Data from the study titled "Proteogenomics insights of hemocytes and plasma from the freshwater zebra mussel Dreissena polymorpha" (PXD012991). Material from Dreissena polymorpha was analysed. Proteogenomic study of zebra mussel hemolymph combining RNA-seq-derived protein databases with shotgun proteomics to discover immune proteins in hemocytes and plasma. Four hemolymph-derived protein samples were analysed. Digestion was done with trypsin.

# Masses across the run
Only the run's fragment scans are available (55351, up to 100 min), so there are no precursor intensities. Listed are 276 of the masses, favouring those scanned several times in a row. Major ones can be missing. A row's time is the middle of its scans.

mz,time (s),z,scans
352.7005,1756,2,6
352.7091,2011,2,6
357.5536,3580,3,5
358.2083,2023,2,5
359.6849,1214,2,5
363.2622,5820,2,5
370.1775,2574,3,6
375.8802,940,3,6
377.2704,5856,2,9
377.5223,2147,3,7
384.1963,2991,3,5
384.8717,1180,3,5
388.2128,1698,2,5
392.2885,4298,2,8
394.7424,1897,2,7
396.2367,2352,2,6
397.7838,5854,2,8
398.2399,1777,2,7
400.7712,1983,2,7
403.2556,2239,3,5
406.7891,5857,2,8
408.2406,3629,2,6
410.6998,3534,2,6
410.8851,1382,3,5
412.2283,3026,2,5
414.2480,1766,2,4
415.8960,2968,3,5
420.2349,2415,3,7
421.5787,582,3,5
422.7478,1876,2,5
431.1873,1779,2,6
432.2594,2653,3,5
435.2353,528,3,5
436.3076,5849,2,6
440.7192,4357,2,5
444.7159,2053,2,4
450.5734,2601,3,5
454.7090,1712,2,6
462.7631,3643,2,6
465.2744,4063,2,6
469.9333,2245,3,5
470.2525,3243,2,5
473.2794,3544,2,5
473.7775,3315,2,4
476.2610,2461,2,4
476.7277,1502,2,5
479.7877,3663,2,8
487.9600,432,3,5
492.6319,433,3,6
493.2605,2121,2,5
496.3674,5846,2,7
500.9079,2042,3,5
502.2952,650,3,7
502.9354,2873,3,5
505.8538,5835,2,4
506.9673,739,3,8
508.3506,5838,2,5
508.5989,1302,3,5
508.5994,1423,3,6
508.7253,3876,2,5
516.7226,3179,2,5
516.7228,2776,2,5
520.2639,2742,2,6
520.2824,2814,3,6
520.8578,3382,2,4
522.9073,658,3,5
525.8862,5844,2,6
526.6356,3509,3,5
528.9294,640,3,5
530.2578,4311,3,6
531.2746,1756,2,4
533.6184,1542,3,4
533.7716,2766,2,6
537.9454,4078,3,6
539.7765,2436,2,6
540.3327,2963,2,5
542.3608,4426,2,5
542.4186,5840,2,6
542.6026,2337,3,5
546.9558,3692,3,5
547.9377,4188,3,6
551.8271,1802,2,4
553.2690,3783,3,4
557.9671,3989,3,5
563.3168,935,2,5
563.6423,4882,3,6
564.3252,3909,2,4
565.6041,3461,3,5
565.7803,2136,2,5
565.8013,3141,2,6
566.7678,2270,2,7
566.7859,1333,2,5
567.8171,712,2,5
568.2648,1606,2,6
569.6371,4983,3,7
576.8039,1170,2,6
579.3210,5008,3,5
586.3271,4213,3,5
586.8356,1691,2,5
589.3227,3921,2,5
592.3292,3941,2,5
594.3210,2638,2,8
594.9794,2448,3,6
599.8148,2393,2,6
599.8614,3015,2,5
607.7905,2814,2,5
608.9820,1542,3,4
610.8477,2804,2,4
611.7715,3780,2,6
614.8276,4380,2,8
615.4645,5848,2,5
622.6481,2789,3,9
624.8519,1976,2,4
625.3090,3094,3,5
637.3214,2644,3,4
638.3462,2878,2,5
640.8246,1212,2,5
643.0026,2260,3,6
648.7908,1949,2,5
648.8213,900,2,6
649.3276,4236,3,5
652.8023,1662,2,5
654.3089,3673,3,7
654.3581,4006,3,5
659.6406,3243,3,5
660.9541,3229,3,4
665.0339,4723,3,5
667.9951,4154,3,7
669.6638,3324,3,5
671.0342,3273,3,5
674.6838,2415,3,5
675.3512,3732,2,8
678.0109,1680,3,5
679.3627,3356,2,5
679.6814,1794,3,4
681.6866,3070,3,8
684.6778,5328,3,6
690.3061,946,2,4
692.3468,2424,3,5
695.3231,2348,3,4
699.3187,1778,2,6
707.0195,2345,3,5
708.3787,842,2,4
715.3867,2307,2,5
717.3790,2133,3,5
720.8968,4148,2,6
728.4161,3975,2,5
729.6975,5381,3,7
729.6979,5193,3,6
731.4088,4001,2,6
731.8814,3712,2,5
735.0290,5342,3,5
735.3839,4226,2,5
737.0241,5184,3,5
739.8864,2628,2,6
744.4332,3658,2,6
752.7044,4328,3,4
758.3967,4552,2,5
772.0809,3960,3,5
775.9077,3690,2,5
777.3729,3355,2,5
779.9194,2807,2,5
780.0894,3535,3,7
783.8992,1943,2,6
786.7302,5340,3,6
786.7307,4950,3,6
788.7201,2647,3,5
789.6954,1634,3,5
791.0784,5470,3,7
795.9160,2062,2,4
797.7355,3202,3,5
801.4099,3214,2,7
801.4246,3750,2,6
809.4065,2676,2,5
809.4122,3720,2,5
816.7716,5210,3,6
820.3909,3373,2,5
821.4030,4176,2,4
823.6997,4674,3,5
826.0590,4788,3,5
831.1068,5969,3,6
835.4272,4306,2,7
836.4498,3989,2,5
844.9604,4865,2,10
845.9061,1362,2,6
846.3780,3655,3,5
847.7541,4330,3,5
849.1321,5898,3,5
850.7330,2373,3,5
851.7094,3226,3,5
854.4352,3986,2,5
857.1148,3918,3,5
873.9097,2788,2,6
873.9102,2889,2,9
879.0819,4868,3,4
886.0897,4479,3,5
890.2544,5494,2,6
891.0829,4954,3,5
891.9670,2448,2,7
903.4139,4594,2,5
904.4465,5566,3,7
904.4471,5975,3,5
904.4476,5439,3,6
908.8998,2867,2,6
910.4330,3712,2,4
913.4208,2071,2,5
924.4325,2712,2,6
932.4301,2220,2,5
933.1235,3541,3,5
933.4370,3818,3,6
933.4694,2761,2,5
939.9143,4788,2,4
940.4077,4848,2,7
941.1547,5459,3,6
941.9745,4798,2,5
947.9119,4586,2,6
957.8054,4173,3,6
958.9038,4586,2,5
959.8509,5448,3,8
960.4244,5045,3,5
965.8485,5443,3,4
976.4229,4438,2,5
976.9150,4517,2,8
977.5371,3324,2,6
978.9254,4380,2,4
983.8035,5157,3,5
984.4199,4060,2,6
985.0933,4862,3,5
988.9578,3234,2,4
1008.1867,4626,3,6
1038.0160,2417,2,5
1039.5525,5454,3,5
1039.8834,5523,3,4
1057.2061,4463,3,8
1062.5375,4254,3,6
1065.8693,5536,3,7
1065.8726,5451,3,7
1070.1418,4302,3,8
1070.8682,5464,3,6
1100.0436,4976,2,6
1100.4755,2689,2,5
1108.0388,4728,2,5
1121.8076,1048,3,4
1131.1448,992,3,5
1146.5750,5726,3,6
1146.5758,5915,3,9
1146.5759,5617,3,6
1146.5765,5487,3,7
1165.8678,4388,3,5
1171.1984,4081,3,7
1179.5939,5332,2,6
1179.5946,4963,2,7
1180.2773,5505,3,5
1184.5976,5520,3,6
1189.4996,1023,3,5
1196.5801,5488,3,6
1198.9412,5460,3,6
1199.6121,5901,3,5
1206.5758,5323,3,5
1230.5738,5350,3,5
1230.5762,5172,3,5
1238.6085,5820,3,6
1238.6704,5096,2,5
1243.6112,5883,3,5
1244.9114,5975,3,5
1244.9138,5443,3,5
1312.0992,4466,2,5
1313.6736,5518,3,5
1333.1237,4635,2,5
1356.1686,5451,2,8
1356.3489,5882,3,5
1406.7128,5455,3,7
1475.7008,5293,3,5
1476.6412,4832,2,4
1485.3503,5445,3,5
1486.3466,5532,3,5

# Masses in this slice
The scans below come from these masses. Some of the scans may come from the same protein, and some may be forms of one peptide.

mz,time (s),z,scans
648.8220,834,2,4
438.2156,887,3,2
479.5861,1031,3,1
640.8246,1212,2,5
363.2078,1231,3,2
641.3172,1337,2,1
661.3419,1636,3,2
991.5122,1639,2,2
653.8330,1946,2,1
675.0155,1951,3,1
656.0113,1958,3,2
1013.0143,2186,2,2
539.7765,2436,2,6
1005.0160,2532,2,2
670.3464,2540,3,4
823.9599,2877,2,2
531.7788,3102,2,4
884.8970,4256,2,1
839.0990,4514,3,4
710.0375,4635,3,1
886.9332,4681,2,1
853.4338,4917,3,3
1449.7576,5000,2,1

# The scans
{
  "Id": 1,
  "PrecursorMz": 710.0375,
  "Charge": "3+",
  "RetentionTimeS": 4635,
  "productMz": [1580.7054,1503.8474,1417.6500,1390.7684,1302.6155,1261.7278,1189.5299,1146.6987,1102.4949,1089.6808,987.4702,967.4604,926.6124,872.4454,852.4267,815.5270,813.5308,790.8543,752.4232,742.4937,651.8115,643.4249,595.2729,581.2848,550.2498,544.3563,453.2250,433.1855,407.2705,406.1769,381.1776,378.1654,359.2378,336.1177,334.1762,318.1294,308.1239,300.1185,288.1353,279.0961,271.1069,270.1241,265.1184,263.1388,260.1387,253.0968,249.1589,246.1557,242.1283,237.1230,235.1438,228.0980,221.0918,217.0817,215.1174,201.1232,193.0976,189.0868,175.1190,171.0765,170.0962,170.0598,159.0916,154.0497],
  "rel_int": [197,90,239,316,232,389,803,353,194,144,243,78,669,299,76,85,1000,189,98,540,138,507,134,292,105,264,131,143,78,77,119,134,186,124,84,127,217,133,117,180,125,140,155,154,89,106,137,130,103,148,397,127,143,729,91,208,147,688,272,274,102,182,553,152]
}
Call: SETSGYLEDGYLAVVK(cam)LAR
Estimated probability: 0.90
Ion assignments: 175.1190 = y1 | 189.0868 = a2 | 193.0976 = int GY-CO | 217.0817 = b2 | 221.0918 = int GY | 246.1557 = y2 | 300.1185 = b3-H2O | 308.1239 = int SGY | 318.1294 = b3 | 334.1762 = int GYL | 336.1177 = int DGY | 359.2378 = y3 | 407.2705 = y7(2+) | 544.3563 = y4 | 643.4249 = y5 | 742.4937 = y6 | 752.4232 = y13(2+) | 813.5308 = y7 | 926.6124 = y8 | 1089.6808 = y9 | 1146.6987 = y10 | 1261.7278 = y11 | 1390.7684 = y12 | 1503.8474 = y13

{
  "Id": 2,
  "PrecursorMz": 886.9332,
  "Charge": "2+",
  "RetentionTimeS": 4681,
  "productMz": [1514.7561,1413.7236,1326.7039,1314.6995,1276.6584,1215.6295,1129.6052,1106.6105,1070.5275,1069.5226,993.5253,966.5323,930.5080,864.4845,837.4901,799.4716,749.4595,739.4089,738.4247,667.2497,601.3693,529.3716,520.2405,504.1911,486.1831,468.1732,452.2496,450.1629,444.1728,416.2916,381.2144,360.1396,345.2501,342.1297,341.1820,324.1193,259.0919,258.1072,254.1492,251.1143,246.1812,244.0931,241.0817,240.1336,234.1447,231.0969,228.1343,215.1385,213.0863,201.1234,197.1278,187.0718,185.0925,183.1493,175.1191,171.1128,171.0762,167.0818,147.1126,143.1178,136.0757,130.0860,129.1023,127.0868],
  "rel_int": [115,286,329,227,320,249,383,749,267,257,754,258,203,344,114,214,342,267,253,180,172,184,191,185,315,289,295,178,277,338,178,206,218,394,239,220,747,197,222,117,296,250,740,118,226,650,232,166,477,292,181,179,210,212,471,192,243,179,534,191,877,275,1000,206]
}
Call: (ac)-SETSGYLEDGYLAVVK
Estimated probability: 0.90
Ion assignments: 129.1023 = y1-H2O | 130.0860 = y1-NH3 | 136.0757 = Imm-Y | 143.1178 = int AV-CO | 147.1126 = y1 | 171.1128 = int AV | 231.0969 = a2 | 241.0817 = b2-H2O | 246.1812 = y2 | 259.0919 = b2 | 342.1297 = b3-H2O | 345.2501 = y3 | 360.1396 = b3 | 416.2916 = y4 | 486.1831 = b5-H2O | 504.1911 = b5 | 529.3716 = y5 | 667.2497 = b6 | 749.4595 = y7 | 864.4845 = y8 | 993.5253 = y9 | 1106.6105 = y10 | 1326.7039 = y12 | 1413.7236 = y13 | 1514.7561 = y14

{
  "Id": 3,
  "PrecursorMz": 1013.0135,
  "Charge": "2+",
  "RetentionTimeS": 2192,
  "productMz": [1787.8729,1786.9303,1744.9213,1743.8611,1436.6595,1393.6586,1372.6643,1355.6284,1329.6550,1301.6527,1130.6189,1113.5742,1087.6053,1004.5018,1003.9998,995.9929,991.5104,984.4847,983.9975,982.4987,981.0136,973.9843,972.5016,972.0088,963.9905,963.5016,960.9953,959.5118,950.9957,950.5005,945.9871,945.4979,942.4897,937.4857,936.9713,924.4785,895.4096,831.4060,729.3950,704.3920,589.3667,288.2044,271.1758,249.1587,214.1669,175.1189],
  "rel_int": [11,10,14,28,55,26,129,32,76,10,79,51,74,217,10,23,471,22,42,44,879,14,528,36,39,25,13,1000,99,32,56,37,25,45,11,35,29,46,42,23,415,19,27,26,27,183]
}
Call: LYNSM(ox)NRPGTK(carb)DSTLIR
Estimated probability: 0.40
Ion assignments: 175.1189 = y1 | 249.1587 = a2 | 271.1758 = y2-NH3 | 288.2044 = y2 | 589.3667 = y5 | 704.3920 = y6 | 831.4060 = b7-CH4SO | 895.4096 = b7 | 959.5118 = y8-NH3 | 981.0136 = p-CH4SO(2+) | 1003.9998 = p-H2O(2+) | 1004.5018 = p-NH3(2+) | 1130.6189 = y10 | 1372.6643 = b12-CH4SO | 1436.6595 = b12

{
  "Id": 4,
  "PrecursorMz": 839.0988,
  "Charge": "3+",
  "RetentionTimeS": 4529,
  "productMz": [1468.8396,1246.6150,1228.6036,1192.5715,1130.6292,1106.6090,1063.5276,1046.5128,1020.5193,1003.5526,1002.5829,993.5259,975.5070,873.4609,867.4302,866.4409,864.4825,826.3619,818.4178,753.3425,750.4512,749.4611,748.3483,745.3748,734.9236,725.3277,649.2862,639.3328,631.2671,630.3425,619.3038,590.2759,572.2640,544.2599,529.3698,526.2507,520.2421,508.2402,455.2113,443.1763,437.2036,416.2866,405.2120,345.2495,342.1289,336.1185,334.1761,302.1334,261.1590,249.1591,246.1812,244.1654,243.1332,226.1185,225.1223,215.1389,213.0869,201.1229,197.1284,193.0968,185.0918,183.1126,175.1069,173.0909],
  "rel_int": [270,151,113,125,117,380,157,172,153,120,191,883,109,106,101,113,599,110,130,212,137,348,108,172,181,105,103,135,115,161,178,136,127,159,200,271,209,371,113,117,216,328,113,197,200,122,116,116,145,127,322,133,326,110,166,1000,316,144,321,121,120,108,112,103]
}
Against scan 2, this peptide measures about 742.42 Da heavier. Recurring here: that scan's y2, y3, y4, y5, y7, y8, y9 and y10. Moved by the same mass: scan 2's b5 to 1246.6150 (b12 here).
Call: EIETAIKSETSGYLEDGYLAVVK
Estimated probability: 0.99
Ion assignments: 173.0909 = int TA | 215.1389 = a2 | 225.1223 = b2-H2O | 243.1332 = b2 | 246.1812 = y2 | 302.1334 = int ETA | 334.1761 = int GYL | 336.1185 = int DGY | 345.2495 = y3 | 405.2120 = int GYLA | 416.2866 = y4 | 455.2113 = b4-H2O | 526.2507 = b5-H2O | 529.3698 = y5 | 544.2599 = b5 | 639.3328 = b6-H2O | 749.4611 = y7 | 864.4825 = y8 | 975.5070 = y9-H2O | 993.5259 = y9 | 1106.6090 = y10 | 1228.6036 = b12-H2O | 1246.6150 = b12

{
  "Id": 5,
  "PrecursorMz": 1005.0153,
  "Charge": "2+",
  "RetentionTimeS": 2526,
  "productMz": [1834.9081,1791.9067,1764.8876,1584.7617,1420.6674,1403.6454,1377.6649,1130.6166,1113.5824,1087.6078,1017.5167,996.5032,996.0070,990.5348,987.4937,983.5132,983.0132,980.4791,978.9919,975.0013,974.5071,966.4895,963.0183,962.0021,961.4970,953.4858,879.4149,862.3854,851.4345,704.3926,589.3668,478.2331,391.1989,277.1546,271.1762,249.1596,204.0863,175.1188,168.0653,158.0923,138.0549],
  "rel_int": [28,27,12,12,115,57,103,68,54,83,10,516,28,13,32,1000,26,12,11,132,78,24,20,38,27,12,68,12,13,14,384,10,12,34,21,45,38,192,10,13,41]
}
Call: LYNSMNRPGTK(carb)DSTLIR
Estimated probability: 0.40
Ion assignments: 158.0923 = y1-NH3 | 175.1188 = y1 | 249.1596 = a2 | 271.1762 = y2-NH3 | 277.1546 = b2 | 391.1989 = b3 | 478.2331 = b4 | 589.3668 = y5 | 704.3926 = y6 | 862.3854 = b7-NH3 | 879.4149 = b7 | 996.0070 = p-H2O(2+) | 996.5032 = p-NH3(2+) | 1113.5824 = y10-NH3 | 1130.6166 = y10 | 1403.6454 = b12-NH3 | 1420.6674 = b12 | 1834.9081 = b16

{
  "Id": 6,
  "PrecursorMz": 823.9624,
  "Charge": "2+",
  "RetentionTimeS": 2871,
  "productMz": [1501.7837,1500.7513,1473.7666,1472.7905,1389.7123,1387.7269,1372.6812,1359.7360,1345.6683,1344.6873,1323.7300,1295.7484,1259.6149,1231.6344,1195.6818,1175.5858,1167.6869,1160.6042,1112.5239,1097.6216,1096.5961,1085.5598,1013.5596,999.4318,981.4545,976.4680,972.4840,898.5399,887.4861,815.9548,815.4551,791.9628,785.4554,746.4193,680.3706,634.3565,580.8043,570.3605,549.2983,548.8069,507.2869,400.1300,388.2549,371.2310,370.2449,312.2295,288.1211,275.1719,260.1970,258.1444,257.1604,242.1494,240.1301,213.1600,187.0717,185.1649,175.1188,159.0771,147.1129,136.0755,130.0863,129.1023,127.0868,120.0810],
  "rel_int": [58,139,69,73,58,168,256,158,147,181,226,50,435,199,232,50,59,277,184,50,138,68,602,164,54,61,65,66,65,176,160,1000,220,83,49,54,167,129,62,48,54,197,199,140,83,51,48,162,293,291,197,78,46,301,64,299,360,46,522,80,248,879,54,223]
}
Call: VIVTRSEIDM(ox)VQIK
Estimated probability: 0.99
Ion assignments: 129.1023 = y1-H2O | 130.0863 = y1-NH3 | 147.1129 = y1 | 185.1649 = a2 | 213.1600 = b2 | 260.1970 = y2 | 312.2295 = b3 | 370.2449 = y3-H2O | 371.2310 = y3-NH3 | 388.2549 = y3 | 507.2869 = b9(2+) | 570.3605 = y5-CH4SO | 580.8043 = b10(2+) | 634.3565 = y5 | 785.4554 = b7 | 791.9628 = p-CH4SO(2+) | 815.4551 = p-NH3(2+) | 815.9548 = p-NH3(2+) M+1 | 898.5399 = b8 | 1013.5596 = b9 | 1096.5961 = b10-CH4SO | 1160.6042 = b10 | 1323.7300 = b12-CH4SO | 1359.7360 = a12 | 1387.7269 = b12

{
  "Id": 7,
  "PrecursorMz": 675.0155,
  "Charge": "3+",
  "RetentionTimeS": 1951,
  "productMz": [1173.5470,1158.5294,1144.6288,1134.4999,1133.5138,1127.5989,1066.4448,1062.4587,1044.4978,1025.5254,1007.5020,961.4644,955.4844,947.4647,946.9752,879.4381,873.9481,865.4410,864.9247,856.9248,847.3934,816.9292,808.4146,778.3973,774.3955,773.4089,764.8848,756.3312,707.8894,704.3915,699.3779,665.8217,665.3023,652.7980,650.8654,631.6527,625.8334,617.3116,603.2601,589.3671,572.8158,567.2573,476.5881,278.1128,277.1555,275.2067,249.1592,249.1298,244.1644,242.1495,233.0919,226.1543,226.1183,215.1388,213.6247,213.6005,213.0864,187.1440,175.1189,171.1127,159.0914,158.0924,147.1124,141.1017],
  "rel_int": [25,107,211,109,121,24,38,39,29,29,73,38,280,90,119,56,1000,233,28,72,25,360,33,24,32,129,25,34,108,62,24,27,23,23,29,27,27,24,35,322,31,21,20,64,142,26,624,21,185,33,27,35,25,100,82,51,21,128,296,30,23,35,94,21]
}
Call: LYNSMNRPGTK(cam)DSTLIR
Estimated probability: 0.60
Ion assignments: 158.0924 = y1-NH3 | 175.1189 = y1 | 187.1440 = int TL-CO | 215.1388 = int TL | 249.1592 = a2 | 277.1555 = b2 | 278.1128 = int YN | 572.8158 = y10(2+) | 589.3671 = y5 | 650.8654 = y11(2+) | 699.3779 = y12-NH3(2+) | 704.3915 = y6 | 707.8894 = y12(2+) | 773.4089 = y13(2+) | 808.4146 = y14-NH3(2+) | 816.9292 = y14(2+) | 865.4410 = y15-NH3(2+) | 873.9481 = y15(2+) | 946.9752 = y16-NH3(2+) | 955.4844 = y16(2+) | 1127.5989 = y10-NH3 | 1144.6288 = y10

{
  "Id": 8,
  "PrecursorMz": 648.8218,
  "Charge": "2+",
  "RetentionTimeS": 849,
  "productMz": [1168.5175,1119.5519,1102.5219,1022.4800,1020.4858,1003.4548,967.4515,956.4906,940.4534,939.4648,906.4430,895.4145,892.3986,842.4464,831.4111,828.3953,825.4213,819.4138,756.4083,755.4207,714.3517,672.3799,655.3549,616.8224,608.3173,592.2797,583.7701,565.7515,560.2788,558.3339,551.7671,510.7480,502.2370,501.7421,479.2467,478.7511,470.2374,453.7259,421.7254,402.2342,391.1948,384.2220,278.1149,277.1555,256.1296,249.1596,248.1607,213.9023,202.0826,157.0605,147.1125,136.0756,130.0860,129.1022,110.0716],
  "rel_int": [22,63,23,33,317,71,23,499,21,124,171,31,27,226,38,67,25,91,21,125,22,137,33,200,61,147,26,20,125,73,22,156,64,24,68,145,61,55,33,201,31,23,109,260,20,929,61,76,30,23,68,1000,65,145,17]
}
Call: LYNSM(ox)NRPGTK
Estimated probability: 0.99
Ion assignments: 129.1022 = y1-H2O | 130.0860 = y1-NH3 | 136.0756 = Imm-Y | 147.1125 = y1 | 202.0826 = int NS | 248.1607 = y2 | 249.1596 = a2 | 256.1296 = int PGT | 277.1555 = b2 | 278.1149 = int YN | 384.2220 = y4-H2O | 391.1948 = b3 | 402.2342 = y4 | 421.7254 = y8-CH4SO(2+) | 453.7259 = y8(2+) | 478.7511 = y9-CH4SO(2+) | 501.7421 = y9-H2O(2+) | 502.2370 = y9-NH3(2+) | 510.7480 = y9(2+) | 558.3339 = y5 | 560.2788 = y10-CH4SO(2+) | 583.7701 = y10-NH3(2+) | 592.2797 = y10(2+) | 616.8224 = p-CH4SO(2+) | 655.3549 = y6-NH3 | 672.3799 = y6 | 755.4207 = y7-CH4SO | 819.4138 = y7 | 831.4111 = b7-CH4SO | 842.4464 = y8-CH4SO | 895.4145 = b7 | 906.4430 = y8 | 956.4906 = y9-CH4SO | 1003.4548 = y9-NH3 | 1020.4858 = y9 | 1119.5519 = y10-CH4SO

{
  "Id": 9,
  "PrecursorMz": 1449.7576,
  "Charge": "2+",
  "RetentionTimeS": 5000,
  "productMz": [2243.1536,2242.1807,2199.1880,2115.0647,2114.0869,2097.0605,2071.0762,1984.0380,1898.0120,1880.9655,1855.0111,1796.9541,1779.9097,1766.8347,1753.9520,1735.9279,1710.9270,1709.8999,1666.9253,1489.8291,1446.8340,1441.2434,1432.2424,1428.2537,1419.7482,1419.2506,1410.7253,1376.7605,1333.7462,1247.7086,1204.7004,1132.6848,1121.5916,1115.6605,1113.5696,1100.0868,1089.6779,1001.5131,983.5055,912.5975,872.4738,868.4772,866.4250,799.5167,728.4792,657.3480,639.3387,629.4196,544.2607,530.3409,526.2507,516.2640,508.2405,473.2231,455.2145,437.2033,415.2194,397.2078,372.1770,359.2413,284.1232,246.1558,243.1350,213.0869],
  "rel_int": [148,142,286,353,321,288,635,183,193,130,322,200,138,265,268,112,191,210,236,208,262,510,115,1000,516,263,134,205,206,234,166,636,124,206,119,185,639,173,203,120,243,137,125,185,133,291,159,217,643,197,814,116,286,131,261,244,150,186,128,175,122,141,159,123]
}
Relative to scan 4, this peptide measures about 383.23 Da heavier. Shared peaks include that scan's b2 and b5. Shifted by that mass: scan 4's y2 to 629.4196 (y5 here), y3 to 728.4792 (y6 here), y4 to 799.5167 (y7 here), y5 to 912.5975 (y8 here), y7 to 1132.6848 (y10 here).
Call: EIETAIKSETSGYLEDGYLAVVK(carb)LAR
Estimated probability: 0.90
Ion assignments: 243.1350 = b2 | 246.1558 = y2 | 359.2413 = y3 | 372.1770 = b3 | 415.2194 = int IETA | 455.2145 = b4-H2O | 473.2231 = b4 | 516.2640 = a5 | 526.2507 = b5-H2O | 530.3409 = y4 | 544.2607 = b5 | 629.4196 = y5 | 639.3387 = b6-H2O | 657.3480 = b6 | 728.4792 = y6 | 799.5167 = y7 | 872.4738 = b8 | 912.5975 = y8 | 983.5055 = b9-H2O | 1001.5131 = b9 | 1115.6605 = y10-NH3 | 1121.5916 = y20(2+) | 1132.6848 = y10 | 1247.7086 = y11 | 1376.7605 = y12 | 1441.2434 = p-NH3(2+) | 1489.8291 = y13 | 1709.8999 = y15 | 1766.8347 = b16 | 1779.9097 = y16-NH3 | 1796.9541 = y16 | 1880.9655 = y17-NH3 | 1898.0120 = y17 | 2097.0605 = y19-NH3 | 2114.0869 = y19 | 2242.1807 = y20

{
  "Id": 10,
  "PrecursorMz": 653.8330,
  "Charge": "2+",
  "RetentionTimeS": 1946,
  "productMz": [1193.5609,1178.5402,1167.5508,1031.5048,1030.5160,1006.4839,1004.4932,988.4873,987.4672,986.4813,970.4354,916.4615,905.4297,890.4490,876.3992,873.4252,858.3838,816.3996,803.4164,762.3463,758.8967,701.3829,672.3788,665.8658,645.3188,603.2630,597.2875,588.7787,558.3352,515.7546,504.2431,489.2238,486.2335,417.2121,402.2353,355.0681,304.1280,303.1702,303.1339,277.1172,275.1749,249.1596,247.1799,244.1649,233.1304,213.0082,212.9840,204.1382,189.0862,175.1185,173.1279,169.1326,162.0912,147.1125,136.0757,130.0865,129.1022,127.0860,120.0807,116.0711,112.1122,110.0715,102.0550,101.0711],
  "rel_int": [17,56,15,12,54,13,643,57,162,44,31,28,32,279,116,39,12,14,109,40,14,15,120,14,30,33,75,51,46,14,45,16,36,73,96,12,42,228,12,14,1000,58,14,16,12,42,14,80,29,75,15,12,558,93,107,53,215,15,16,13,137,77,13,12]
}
Call: (+26)-LYNSMNRPGTK
Estimated probability: 0.35
Ion assignments: 112.1122 = a1 | 129.1022 = y1-H2O | 130.0865 = y1-NH3 | 136.0757 = Imm-Y | 147.1125 = y1 | 275.1749 = a2 | 303.1702 = b2 | 402.2353 = y4 | 417.2121 = b3 | 486.2335 = b4-H2O | 489.2238 = int SMNR | 504.2431 = b4 | 558.3352 = y5 | 645.3188 = p-NH3(2+) | 672.3788 = y6 | 803.4164 = y7 | 873.4252 = y8-NH3 | 890.4490 = y8 | 905.4297 = b7 | 986.4813 = y9-H2O | 987.4672 = y9-NH3 | 1004.4932 = y9 | 1167.5508 = y10

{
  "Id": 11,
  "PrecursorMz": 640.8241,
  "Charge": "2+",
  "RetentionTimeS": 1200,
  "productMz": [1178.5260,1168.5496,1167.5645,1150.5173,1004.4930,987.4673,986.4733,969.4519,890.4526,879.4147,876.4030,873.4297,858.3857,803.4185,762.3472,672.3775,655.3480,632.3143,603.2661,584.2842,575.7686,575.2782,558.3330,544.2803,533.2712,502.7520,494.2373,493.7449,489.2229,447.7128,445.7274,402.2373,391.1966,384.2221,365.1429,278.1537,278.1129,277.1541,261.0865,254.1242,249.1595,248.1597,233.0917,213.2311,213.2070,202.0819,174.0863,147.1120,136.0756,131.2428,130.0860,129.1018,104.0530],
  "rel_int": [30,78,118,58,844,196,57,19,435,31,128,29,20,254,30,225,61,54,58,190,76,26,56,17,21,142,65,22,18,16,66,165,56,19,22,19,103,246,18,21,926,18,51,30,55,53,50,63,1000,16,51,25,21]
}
Relative to scan 8, this peptide measures about 16.00 Da lighter. The peaks in common include scan 8's b2, b3, y1, y2, y4, y5 and y6. Moved by the same mass, divided by the ion's charge: scan 8's b7 to 879.4147, y7 to 803.4185, y8 to 890.4526, y8(2+) to 445.7274, y9 to 1004.4930.
Call: LYNSMNRPGTK
Estimated probability: 0.99
Ion assignments: 104.0530 = Imm-M | 129.1018 = y1-H2O | 130.0860 = y1-NH3 | 136.0756 = Imm-Y | 147.1120 = y1 | 174.0863 = int NS-CO | 202.0819 = int NS | 248.1597 = y2 | 249.1595 = a2 | 277.1541 = b2 | 278.1129 = int YN | 365.1429 = int YNS | 384.2221 = y4-H2O | 391.1966 = b3 | 402.2373 = y4 | 445.7274 = y8(2+) | 489.2229 = int SMNR | 493.7449 = y9-H2O(2+) | 494.2373 = y9-NH3(2+) | 502.7520 = y9(2+) | 558.3330 = y5 | 575.2782 = y10-H2O(2+) | 575.7686 = y10-NH3(2+) | 584.2842 = y10(2+) | 632.3143 = p-NH3(2+) | 655.3480 = y6-NH3 | 672.3775 = y6 | 803.4185 = y7 | 873.4297 = y8-NH3 | 879.4147 = b7 | 890.4526 = y8 | 986.4733 = y9-H2O | 987.4673 = y9-NH3 | 1004.4930 = y9 | 1150.5173 = y10-NH3 | 1167.5645 = y10

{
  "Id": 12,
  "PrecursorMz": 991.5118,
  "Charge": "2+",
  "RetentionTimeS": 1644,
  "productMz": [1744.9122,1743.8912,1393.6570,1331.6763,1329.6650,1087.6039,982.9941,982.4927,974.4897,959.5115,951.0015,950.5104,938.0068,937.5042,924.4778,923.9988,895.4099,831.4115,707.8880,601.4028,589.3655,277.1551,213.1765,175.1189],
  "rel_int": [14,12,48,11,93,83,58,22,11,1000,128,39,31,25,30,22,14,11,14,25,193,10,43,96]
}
Compared with scan 8, this peptide measures about 685.38 Da heavier. Recurring here: scan 8's b2 and b7. Shifted by that mass: scan 8's y4 to 1087.6039 (y10 here).
Call: LYNSM(ox)NRPGTKDSTLIR
Estimated probability: 0.90
Ion assignments: 175.1189 = y1 | 277.1551 = b2 | 589.3655 = y5 | 831.4115 = b7-CH4SO | 895.4099 = b7 | 959.5115 = p-CH4SO(2+) | 982.9941 = p-NH3(2+) | 1087.6039 = y10 | 1393.6570 = b12

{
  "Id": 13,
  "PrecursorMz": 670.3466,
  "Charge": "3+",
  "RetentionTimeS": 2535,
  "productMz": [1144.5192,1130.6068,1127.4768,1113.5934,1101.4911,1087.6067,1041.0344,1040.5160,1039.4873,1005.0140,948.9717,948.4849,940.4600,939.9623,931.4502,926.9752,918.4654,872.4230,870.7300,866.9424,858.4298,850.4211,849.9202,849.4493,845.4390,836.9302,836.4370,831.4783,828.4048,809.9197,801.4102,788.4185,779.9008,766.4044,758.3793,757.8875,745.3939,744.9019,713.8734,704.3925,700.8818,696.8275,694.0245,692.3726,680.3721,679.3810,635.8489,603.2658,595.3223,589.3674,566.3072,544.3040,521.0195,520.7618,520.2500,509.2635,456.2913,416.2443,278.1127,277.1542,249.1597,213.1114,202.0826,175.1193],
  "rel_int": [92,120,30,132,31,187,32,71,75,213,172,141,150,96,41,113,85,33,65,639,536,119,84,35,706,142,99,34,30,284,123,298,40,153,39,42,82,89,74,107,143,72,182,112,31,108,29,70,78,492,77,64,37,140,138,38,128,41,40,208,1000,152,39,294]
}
Call: LYNSMNRPGTK(carb)DSTLIR
Estimated probability: 0.45
Ion assignments: 175.1193 = y1 | 202.0826 = int NS | 249.1597 = a2 | 277.1542 = b2 | 278.1127 = int YN | 589.3674 = y5 | 692.3726 = y12-NH3(2+) | 700.8818 = y12(2+) | 704.3925 = y6 | 757.8875 = y13-NH3(2+) | 766.4044 = y13(2+) | 801.4102 = y14-NH3(2+) | 809.9197 = y14(2+) | 858.4298 = y15-NH3(2+) | 866.9424 = y15(2+) | 939.9623 = y16-NH3(2+) | 940.4600 = y16-NH3(2+) M+1 | 1005.0140 = p(2+) | 1113.5934 = y10-NH3 | 1130.6068 = y10

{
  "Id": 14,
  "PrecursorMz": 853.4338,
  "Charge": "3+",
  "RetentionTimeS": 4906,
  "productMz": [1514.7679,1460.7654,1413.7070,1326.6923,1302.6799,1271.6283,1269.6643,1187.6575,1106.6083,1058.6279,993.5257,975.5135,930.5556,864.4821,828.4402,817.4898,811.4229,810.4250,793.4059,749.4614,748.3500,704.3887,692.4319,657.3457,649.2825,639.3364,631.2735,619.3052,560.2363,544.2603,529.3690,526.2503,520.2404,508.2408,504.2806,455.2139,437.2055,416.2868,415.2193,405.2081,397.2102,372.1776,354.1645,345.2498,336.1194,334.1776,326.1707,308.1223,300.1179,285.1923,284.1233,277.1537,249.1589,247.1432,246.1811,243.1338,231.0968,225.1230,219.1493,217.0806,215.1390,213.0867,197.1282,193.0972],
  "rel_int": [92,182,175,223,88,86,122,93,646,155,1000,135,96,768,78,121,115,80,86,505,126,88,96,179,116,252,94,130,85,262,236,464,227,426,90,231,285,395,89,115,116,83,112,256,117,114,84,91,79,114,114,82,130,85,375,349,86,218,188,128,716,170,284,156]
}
Call: none found

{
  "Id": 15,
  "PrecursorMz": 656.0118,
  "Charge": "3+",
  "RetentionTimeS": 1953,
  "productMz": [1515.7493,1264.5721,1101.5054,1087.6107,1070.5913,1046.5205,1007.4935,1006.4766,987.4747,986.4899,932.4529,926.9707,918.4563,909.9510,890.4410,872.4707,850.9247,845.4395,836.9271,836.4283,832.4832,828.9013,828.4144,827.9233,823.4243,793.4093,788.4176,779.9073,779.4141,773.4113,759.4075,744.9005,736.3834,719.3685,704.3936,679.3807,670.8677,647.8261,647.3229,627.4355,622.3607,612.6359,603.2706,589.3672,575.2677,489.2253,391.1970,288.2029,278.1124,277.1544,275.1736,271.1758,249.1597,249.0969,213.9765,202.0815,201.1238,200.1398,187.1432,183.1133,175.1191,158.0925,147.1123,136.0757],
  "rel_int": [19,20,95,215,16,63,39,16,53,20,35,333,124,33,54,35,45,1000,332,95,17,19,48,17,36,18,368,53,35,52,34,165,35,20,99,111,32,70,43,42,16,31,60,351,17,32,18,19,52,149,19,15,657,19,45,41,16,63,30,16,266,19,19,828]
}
Against scan 12, the neutral mass is about 16.00 Da lighter. Recurring here: scan 12's b2, y1, y5 and y10.
Call: LYNSMNRPGTKDSTLIR
Estimated probability: 0.99
Ion assignments: 136.0757 = Imm-Y | 158.0925 = y1-NH3 | 175.1191 = y1 | 202.0815 = int NS | 249.1597 = a2 | 271.1758 = y2-NH3 | 277.1544 = b2 | 278.1124 = int YN | 288.2029 = y2 | 391.1970 = b3 | 489.2253 = int SMNR | 589.3672 = y5 | 622.3607 = y11(2+) | 670.8677 = y12-NH3(2+) | 679.3807 = y12(2+) | 704.3936 = y6 | 736.3834 = y13-NH3(2+) | 744.9005 = y13(2+) | 779.4141 = y14-H2O(2+) | 779.9073 = y14-NH3(2+) | 788.4176 = y14(2+) | 832.4832 = y7 | 836.4283 = y15-H2O(2+) | 836.9271 = y15-NH3(2+) | 845.4395 = y15(2+) | 918.4563 = y16-NH3(2+) | 926.9707 = y16(2+) | 1070.5913 = y10-NH3 | 1087.6107 = y10

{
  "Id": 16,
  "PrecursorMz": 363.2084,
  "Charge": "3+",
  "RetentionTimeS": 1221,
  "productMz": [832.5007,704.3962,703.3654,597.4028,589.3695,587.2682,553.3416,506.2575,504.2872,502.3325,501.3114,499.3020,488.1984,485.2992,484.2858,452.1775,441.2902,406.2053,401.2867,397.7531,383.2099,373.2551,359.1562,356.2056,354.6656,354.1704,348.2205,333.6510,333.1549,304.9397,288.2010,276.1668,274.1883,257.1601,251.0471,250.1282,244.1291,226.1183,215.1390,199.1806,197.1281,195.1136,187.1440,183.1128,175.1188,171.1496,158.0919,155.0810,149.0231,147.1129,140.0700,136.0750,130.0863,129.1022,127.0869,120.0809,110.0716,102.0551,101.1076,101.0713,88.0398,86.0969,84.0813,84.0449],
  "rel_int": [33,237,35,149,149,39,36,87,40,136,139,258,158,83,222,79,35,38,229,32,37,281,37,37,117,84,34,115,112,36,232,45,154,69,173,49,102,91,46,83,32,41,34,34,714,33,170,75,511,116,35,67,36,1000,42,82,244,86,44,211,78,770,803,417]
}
Relative to scan 15, this peptide measures about 878.41 Da lighter. Shared peaks include scan 15's y1, y2, y5, y6 and y7.
Call: PGTKDSTLIR
Estimated probability: 0.99
Ion assignments: 84.0813 = Imm-K-NH3 | 86.0969 = Imm-L/I | 88.0398 = Imm-D | 101.1076 = Imm-K | 127.0869 = a2 | 155.0810 = b2 | 158.0919 = y1-NH3 | 175.1188 = y1 | 250.1282 = b5(2+) | 288.2010 = y2 | 401.2867 = y3 | 485.2992 = y4-NH3 | 502.3325 = y4 | 589.3695 = y5 | 704.3962 = y6 | 832.5007 = y7

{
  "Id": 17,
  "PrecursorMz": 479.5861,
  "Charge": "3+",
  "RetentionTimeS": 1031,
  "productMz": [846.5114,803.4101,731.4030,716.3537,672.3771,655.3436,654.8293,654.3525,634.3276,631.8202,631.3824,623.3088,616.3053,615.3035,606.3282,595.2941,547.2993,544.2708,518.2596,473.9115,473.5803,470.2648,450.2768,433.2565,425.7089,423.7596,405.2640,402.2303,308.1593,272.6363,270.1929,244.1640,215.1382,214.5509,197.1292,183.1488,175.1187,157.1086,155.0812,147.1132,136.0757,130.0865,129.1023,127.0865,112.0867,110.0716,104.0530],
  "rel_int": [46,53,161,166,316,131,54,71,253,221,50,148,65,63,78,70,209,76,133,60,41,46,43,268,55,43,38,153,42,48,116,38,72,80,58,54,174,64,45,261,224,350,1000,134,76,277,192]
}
Compared with scan 11, this peptide measures about 156.10 Da heavier. Shared peaks include that scan's y1, y4, y6 and y7. Shifted by that mass: that scan's b2 to 433.2565 (b3 here), b3 to 547.2993 (b4 here).
Call: RLYNSMNRPGTK
Estimated probability: 0.99
Ion assignments: 104.0530 = Imm-M | 112.0867 = Imm-R-NH3 | 127.0865 = b2-NH3(2+) | 129.1023 = y1-H2O | 130.0865 = y1-NH3 | 136.0757 = Imm-Y | 147.1132 = y1 | 155.0812 = int PG | 270.1929 = b2 | 402.2303 = y4 | 405.2640 = a3 | 433.2565 = b3 | 473.5803 = p-H2O(3+) | 473.9115 = p-NH3(3+) | 518.2596 = b8(2+) | 547.2993 = b4 | 595.2941 = b10(2+) | 631.8202 = y11-H2O(2+) | 634.3276 = b5 | 655.3436 = y6-NH3 | 672.3771 = y6 | 803.4101 = y7

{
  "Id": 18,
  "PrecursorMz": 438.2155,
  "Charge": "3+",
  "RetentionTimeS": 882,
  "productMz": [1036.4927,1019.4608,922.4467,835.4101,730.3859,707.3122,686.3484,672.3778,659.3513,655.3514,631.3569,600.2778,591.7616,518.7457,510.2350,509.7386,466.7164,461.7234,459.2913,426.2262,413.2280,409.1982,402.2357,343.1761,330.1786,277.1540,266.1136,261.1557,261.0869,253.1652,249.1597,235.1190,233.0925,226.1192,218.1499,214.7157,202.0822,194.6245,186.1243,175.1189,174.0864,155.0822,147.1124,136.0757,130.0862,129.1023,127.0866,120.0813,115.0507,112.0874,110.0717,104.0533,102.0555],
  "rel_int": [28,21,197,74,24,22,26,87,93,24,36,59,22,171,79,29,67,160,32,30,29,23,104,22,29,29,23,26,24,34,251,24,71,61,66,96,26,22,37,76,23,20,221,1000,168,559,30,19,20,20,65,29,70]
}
Relative to scan 11, the neutral mass is about 31.99 Da heavier. Recurring here: scan 11's b2, y1, y4 and y6. Shifted by that mass, divided by the ion's charge: scan 11's y7 to 835.4101, y8 to 922.4467, y8(2+) to 461.7234, y9 to 1036.4927, y9(2+) to 518.7457.
Call: LYNSM(diox)NRPGTK
Estimated probability: 0.90
Ion assignments: 104.0533 = Imm-M | 112.0874 = Imm-R-NH3 | 127.0866 = int PG-CO | 129.1023 = y1-H2O | 130.0862 = y1-NH3 | 136.0757 = Imm-Y | 147.1124 = y1 | 155.0822 = int PG | 174.0864 = int NS-CO | 202.0822 = int NS | 249.1597 = a2 | 277.1540 = b2 | 402.2357 = y4 | 409.1982 = y7-H2O(2+) | 461.7234 = y8(2+) | 509.7386 = y9-H2O(2+) | 510.2350 = y9-NH3(2+) | 518.7457 = y9(2+) | 591.7616 = y10-NH3(2+) | 600.2778 = y10(2+) | 655.3514 = y6-NH3 | 672.3778 = y6 | 835.4101 = y7 | 922.4467 = y8 | 1019.4608 = y9-NH3 | 1036.4927 = y9

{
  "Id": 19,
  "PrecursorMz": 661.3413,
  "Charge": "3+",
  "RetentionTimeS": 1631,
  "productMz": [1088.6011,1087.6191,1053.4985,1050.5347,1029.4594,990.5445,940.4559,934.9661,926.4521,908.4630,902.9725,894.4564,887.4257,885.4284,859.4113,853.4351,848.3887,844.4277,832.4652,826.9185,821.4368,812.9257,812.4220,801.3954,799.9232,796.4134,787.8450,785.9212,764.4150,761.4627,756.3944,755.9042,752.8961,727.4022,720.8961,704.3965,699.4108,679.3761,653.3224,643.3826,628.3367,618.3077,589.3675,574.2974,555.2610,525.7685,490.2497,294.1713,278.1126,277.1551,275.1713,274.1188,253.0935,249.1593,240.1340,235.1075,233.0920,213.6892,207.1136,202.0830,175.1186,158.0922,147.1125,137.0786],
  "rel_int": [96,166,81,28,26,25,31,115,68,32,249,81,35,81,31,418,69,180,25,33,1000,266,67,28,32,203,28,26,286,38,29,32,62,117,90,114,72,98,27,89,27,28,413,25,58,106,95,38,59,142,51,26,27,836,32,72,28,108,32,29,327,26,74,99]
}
The same neutral mass as scan 12, at another charge and at about the same time. The peaks in common include scan 12's b2, y1, y5 and y10.
Call: LYNSM(ox)NRPGTKDSTLIR
Estimated probability: 0.99
Ion assignments: 158.0922 = y1-NH3 | 175.1186 = y1 | 202.0830 = int NS | 249.1593 = a2 | 277.1551 = b2 | 278.1126 = int YN | 589.3675 = y5 | 679.3761 = y12(2+) | 704.3965 = y6 | 720.8961 = y13-CH4SO(2+) | 752.8961 = y13(2+) | 764.4150 = y14-CH4SO(2+) | 796.4134 = y14(2+) | 821.4368 = y15-CH4SO(2+) | 844.4277 = y15-H2O(2+) | 853.4351 = y15(2+) | 902.9725 = y16-CH4SO(2+) | 926.4521 = y16-NH3(2+) | 934.9661 = y16(2+) | 990.5445 = y9 | 1087.6191 = y10

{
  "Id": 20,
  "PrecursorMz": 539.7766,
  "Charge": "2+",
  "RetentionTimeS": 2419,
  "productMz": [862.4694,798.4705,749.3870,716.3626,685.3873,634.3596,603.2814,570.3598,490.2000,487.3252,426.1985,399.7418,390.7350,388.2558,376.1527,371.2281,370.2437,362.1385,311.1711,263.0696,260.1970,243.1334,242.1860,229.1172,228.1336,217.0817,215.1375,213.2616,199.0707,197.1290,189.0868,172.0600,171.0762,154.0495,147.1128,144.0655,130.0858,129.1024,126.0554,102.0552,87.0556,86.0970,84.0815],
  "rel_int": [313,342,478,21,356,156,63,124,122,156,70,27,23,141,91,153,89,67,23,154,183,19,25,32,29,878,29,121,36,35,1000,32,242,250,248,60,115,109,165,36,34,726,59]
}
Against scan 6, this peptide measures about 568.37 Da lighter. The peaks in common include scan 6's y1, y2, y3 and y5. Moved by the same mass: that scan's b7 to 217.0817 (b2 here).
Call: SEIDM(ox)VQIK
Estimated probability: 0.99
Ion assignments: 84.0815 = Imm-K-NH3 | 86.0970 = Imm-L/I | 102.0552 = Imm-E | 129.1024 = y1-H2O | 130.0858 = y1-NH3 | 147.1128 = y1 | 189.0868 = a2 | 199.0707 = b2-H2O | 215.1375 = int EI-CO | 217.0817 = b2 | 228.1336 = int VQ | 229.1172 = int ID | 242.1860 = y2-H2O | 243.1334 = int EI | 260.1970 = y2 | 263.0696 = int DM(ox) | 362.1385 = int DM(ox)V | 370.2437 = y3-H2O | 371.2281 = y3-NH3 | 376.1527 = int IDM(ox) | 388.2558 = y3 | 487.3252 = y4 | 490.2000 = int DM(ox)VQ | 570.3598 = y5-CH4SO | 634.3596 = y5 | 685.3873 = y6-CH4SO | 749.3870 = y6 | 798.4705 = y7-CH4SO | 862.4694 = y7

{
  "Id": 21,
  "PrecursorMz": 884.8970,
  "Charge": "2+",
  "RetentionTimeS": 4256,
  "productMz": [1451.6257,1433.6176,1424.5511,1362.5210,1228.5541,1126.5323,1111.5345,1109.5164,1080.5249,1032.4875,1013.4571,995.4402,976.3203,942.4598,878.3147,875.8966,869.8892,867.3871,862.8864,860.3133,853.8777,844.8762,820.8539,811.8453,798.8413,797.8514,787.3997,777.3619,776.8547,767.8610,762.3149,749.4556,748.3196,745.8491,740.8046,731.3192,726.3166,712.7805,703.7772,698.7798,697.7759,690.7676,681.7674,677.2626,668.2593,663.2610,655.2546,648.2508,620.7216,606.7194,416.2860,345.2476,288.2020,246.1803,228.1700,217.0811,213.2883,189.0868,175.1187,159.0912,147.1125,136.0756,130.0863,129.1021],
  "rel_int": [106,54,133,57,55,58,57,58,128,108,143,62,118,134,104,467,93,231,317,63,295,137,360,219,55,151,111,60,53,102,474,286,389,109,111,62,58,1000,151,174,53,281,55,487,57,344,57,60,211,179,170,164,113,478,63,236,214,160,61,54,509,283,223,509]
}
Call: SETSGYLEDGYLAVVK with a calcium ion in place of two protons (+37.947 Da); the site is not settled
Estimated probability: 0.40
Ion assignments: 129.1021 = y1-H2O | 130.0863 = y1-NH3 | 136.0756 = Imm-Y | 147.1125 = y1 | 189.0868 = a2 | 217.0811 = b2 | 228.1700 = y2-H2O | 246.1803 = y2 | 345.2476 = y3 | 416.2860 = y4 | 749.4556 = y7 | 767.8610 = y14-H2O(2+) | 776.8547 = y14(2+) | 777.3619 = y14(2+) M+1 | 875.8966 = p-H2O(2+) | 1013.4571 = y9-H2O | 1126.5323 = y10-H2O | 1424.5511 = b13

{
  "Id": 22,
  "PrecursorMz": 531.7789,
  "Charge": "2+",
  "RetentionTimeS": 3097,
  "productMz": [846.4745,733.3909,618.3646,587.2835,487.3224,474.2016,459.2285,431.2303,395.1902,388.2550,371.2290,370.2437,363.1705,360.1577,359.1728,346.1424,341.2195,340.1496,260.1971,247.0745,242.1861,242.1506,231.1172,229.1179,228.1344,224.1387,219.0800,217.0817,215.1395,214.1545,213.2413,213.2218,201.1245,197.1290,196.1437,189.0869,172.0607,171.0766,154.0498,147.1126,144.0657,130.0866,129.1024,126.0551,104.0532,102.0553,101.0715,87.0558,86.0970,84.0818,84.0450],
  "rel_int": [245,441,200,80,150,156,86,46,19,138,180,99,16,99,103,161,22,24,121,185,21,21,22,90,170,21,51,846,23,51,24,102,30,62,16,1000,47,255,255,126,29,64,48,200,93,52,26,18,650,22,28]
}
Relative to scan 20, the neutral mass is about 16.00 Da lighter. Recurring here: scan 20's b2, y1, y2, y3 and y4. Shifted by that mass: scan 20's y5 to 618.3646, y6 to 733.3909, y7 to 846.4745.
Call: SEIDMVQIK
Estimated probability: 0.99
Ion assignments: 84.0450 = Imm-E-H2O | 84.0818 = Imm-K-NH3 | 86.0970 = Imm-L/I | 101.0715 = Imm-Q | 102.0553 = Imm-E | 104.0532 = Imm-M | 129.1024 = y1-H2O | 130.0866 = y1-NH3 | 147.1126 = y1 | 189.0869 = a2 | 201.1245 = int ID-CO | 214.1545 = int QI-CO | 217.0817 = b2 | 219.0800 = int DM-CO | 228.1344 = int VQ | 229.1179 = int ID | 231.1172 = int MV | 242.1506 = int QI | 242.1861 = y2-H2O | 247.0745 = int DM | 260.1971 = y2 | 341.2195 = int VQI | 346.1424 = int DMV | 359.1728 = int MVQ | 360.1577 = int IDM | 370.2437 = y3-H2O | 371.2290 = y3-NH3 | 388.2550 = y3 | 459.2285 = int IDMV | 474.2016 = int DMVQ | 487.3224 = y4 | 618.3646 = y5 | 733.3909 = y6 | 846.4745 = y7

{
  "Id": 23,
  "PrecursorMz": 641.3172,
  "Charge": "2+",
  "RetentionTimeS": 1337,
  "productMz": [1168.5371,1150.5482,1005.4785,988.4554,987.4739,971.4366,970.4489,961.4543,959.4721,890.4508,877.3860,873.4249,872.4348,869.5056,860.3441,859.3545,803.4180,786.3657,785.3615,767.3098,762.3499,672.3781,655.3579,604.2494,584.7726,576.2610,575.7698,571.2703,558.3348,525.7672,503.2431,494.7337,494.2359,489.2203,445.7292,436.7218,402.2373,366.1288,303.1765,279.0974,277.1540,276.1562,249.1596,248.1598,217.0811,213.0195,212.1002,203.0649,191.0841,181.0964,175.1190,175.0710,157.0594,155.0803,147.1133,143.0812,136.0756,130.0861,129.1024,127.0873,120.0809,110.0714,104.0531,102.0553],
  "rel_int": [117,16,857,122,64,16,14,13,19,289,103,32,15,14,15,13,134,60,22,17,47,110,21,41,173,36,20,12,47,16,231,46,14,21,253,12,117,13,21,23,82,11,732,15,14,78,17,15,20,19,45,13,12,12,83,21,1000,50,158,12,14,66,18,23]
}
Compared with scan 11, this peptide measures about 0.99 Da heavier. Shared peaks include that scan's y1, y2, y4, y5, y6, y7, y8 and y8(2+). Shifted by that mass, divided by the ion's charge: scan 11's y9 to 1005.4785, y9(2+) to 503.2431, y10 to 1168.5371, y10(2+) to 584.7726.
Call: LYN(deam)SMNRPGTK
Estimated probability: 0.99
Ion assignments: 104.0531 = Imm-M | 127.0873 = int PG-CO | 129.1024 = y1-H2O | 130.0861 = y1-NH3 | 136.0756 = Imm-Y | 147.1133 = y1 | 155.0803 = int PG | 175.0710 = int N(deam)S-CO | 203.0649 = int N(deam)S | 248.1598 = y2 | 249.1596 = a2 | 277.1540 = b2 | 279.0974 = int YN(deam) | 366.1288 = int YN(deam)S | 402.2373 = y4 | 436.7218 = y8-H2O(2+) | 445.7292 = y8(2+) | 489.2203 = int SMNR | 494.2359 = y9-H2O(2+) | 494.7337 = y9-NH3(2+) | 503.2431 = y9(2+) | 558.3348 = y5 | 575.7698 = y10-H2O(2+) | 576.2610 = y10-NH3(2+) | 584.7726 = y10(2+) | 655.3579 = y6-NH3 | 672.3781 = y6 | 803.4180 = y7 | 872.4348 = y8-H2O | 873.4249 = y8-NH3 | 890.4508 = y8 | 987.4739 = y9-H2O | 988.4554 = y9-NH3 | 1005.4785 = y9 | 1168.5371 = y10

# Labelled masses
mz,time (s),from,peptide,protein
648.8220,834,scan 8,LYNSM(ox)NRPGTK,Annexin (A0A9D4R6A9)
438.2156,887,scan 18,LYNSM(diox)NRPGTK,Annexin (A0A9D4R6A9)
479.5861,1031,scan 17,RLYNSMNRPGTK,Annexin (A0A9D4R6A9)
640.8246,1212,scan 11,LYNSMNRPGTK,Annexin (A0A9D4R6A9)
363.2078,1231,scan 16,PGTKDSTLIR,Annexin (A0A9D4R6A9)
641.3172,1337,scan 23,LYN(deam)SMNRPGTK,Annexin (A0A9D4R6A9)
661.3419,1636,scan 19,LYNSM(ox)NRPGTKDSTLIR,Annexin (A0A9D4R6A9)
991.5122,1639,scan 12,LYNSM(ox)NRPGTKDSTLIR,Annexin (A0A9D4R6A9)
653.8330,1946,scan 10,(+26)-LYNSMNRPGTK (only a guess),"Annexin (A0A9D4R6A9), if the peptide is right"
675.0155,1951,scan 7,LYNSMNRPGTK(cam)DSTLIR (uncertain),"Annexin (A0A9D4R6A9), if the peptide is right"
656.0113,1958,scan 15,LYNSMNRPGTKDSTLIR,Annexin (A0A9D4R6A9)
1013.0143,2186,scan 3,LYNSM(ox)NRPGTK(carb)DSTLIR (only a guess),"Annexin (A0A9D4R6A9), if the peptide is right"
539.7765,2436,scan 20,SEIDM(ox)VQIK,Annexin (A0A9D4R6A9)
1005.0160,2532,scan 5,LYNSMNRPGTK(carb)DSTLIR (only a guess),"Annexin (A0A9D4R6A9), if the peptide is right"
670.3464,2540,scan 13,LYNSMNRPGTK(carb)DSTLIR (only a guess),"Annexin (A0A9D4R6A9), if the peptide is right"
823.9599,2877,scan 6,VIVTRSEIDM(ox)VQIK,Annexin (A0A9D4R6A9)
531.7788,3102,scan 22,SEIDMVQIK,Annexin (A0A9D4R6A9)
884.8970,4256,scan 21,SETSGYLEDGYLAVVK with a calcium ion in place of two protons (+37.947 Da); the site is not settled (only a guess),"Annexin (A0A9D4R6A9), if the peptide is right"
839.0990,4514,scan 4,EIETAIKSETSGYLEDGYLAVVK,Annexin (A0A9D4R6A9)
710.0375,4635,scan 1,SETSGYLEDGYLAVVK(cam)LAR,Annexin (A0A9D4R6A9)
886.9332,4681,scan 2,(ac)-SETSGYLEDGYLAVVK,Annexin (A0A9D4R6A9)
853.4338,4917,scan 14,unassigned,-
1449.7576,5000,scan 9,EIETAIKSETSGYLEDGYLAVVK(carb)LAR,Annexin (A0A9D4R6A9)

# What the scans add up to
- Scans 1, 2, 4, 6, 8, 9, 11, 12, 15, 16, 17, 18, 19, 20, 22 and 23: 10 peptides of Annexin (DPMN_098065, A0A9D4R6A9). These scans cover residues 229-254 and 263-294 of its 328 residues. Scans 3, 5, 7, 10, 13 and 21 may belong here too.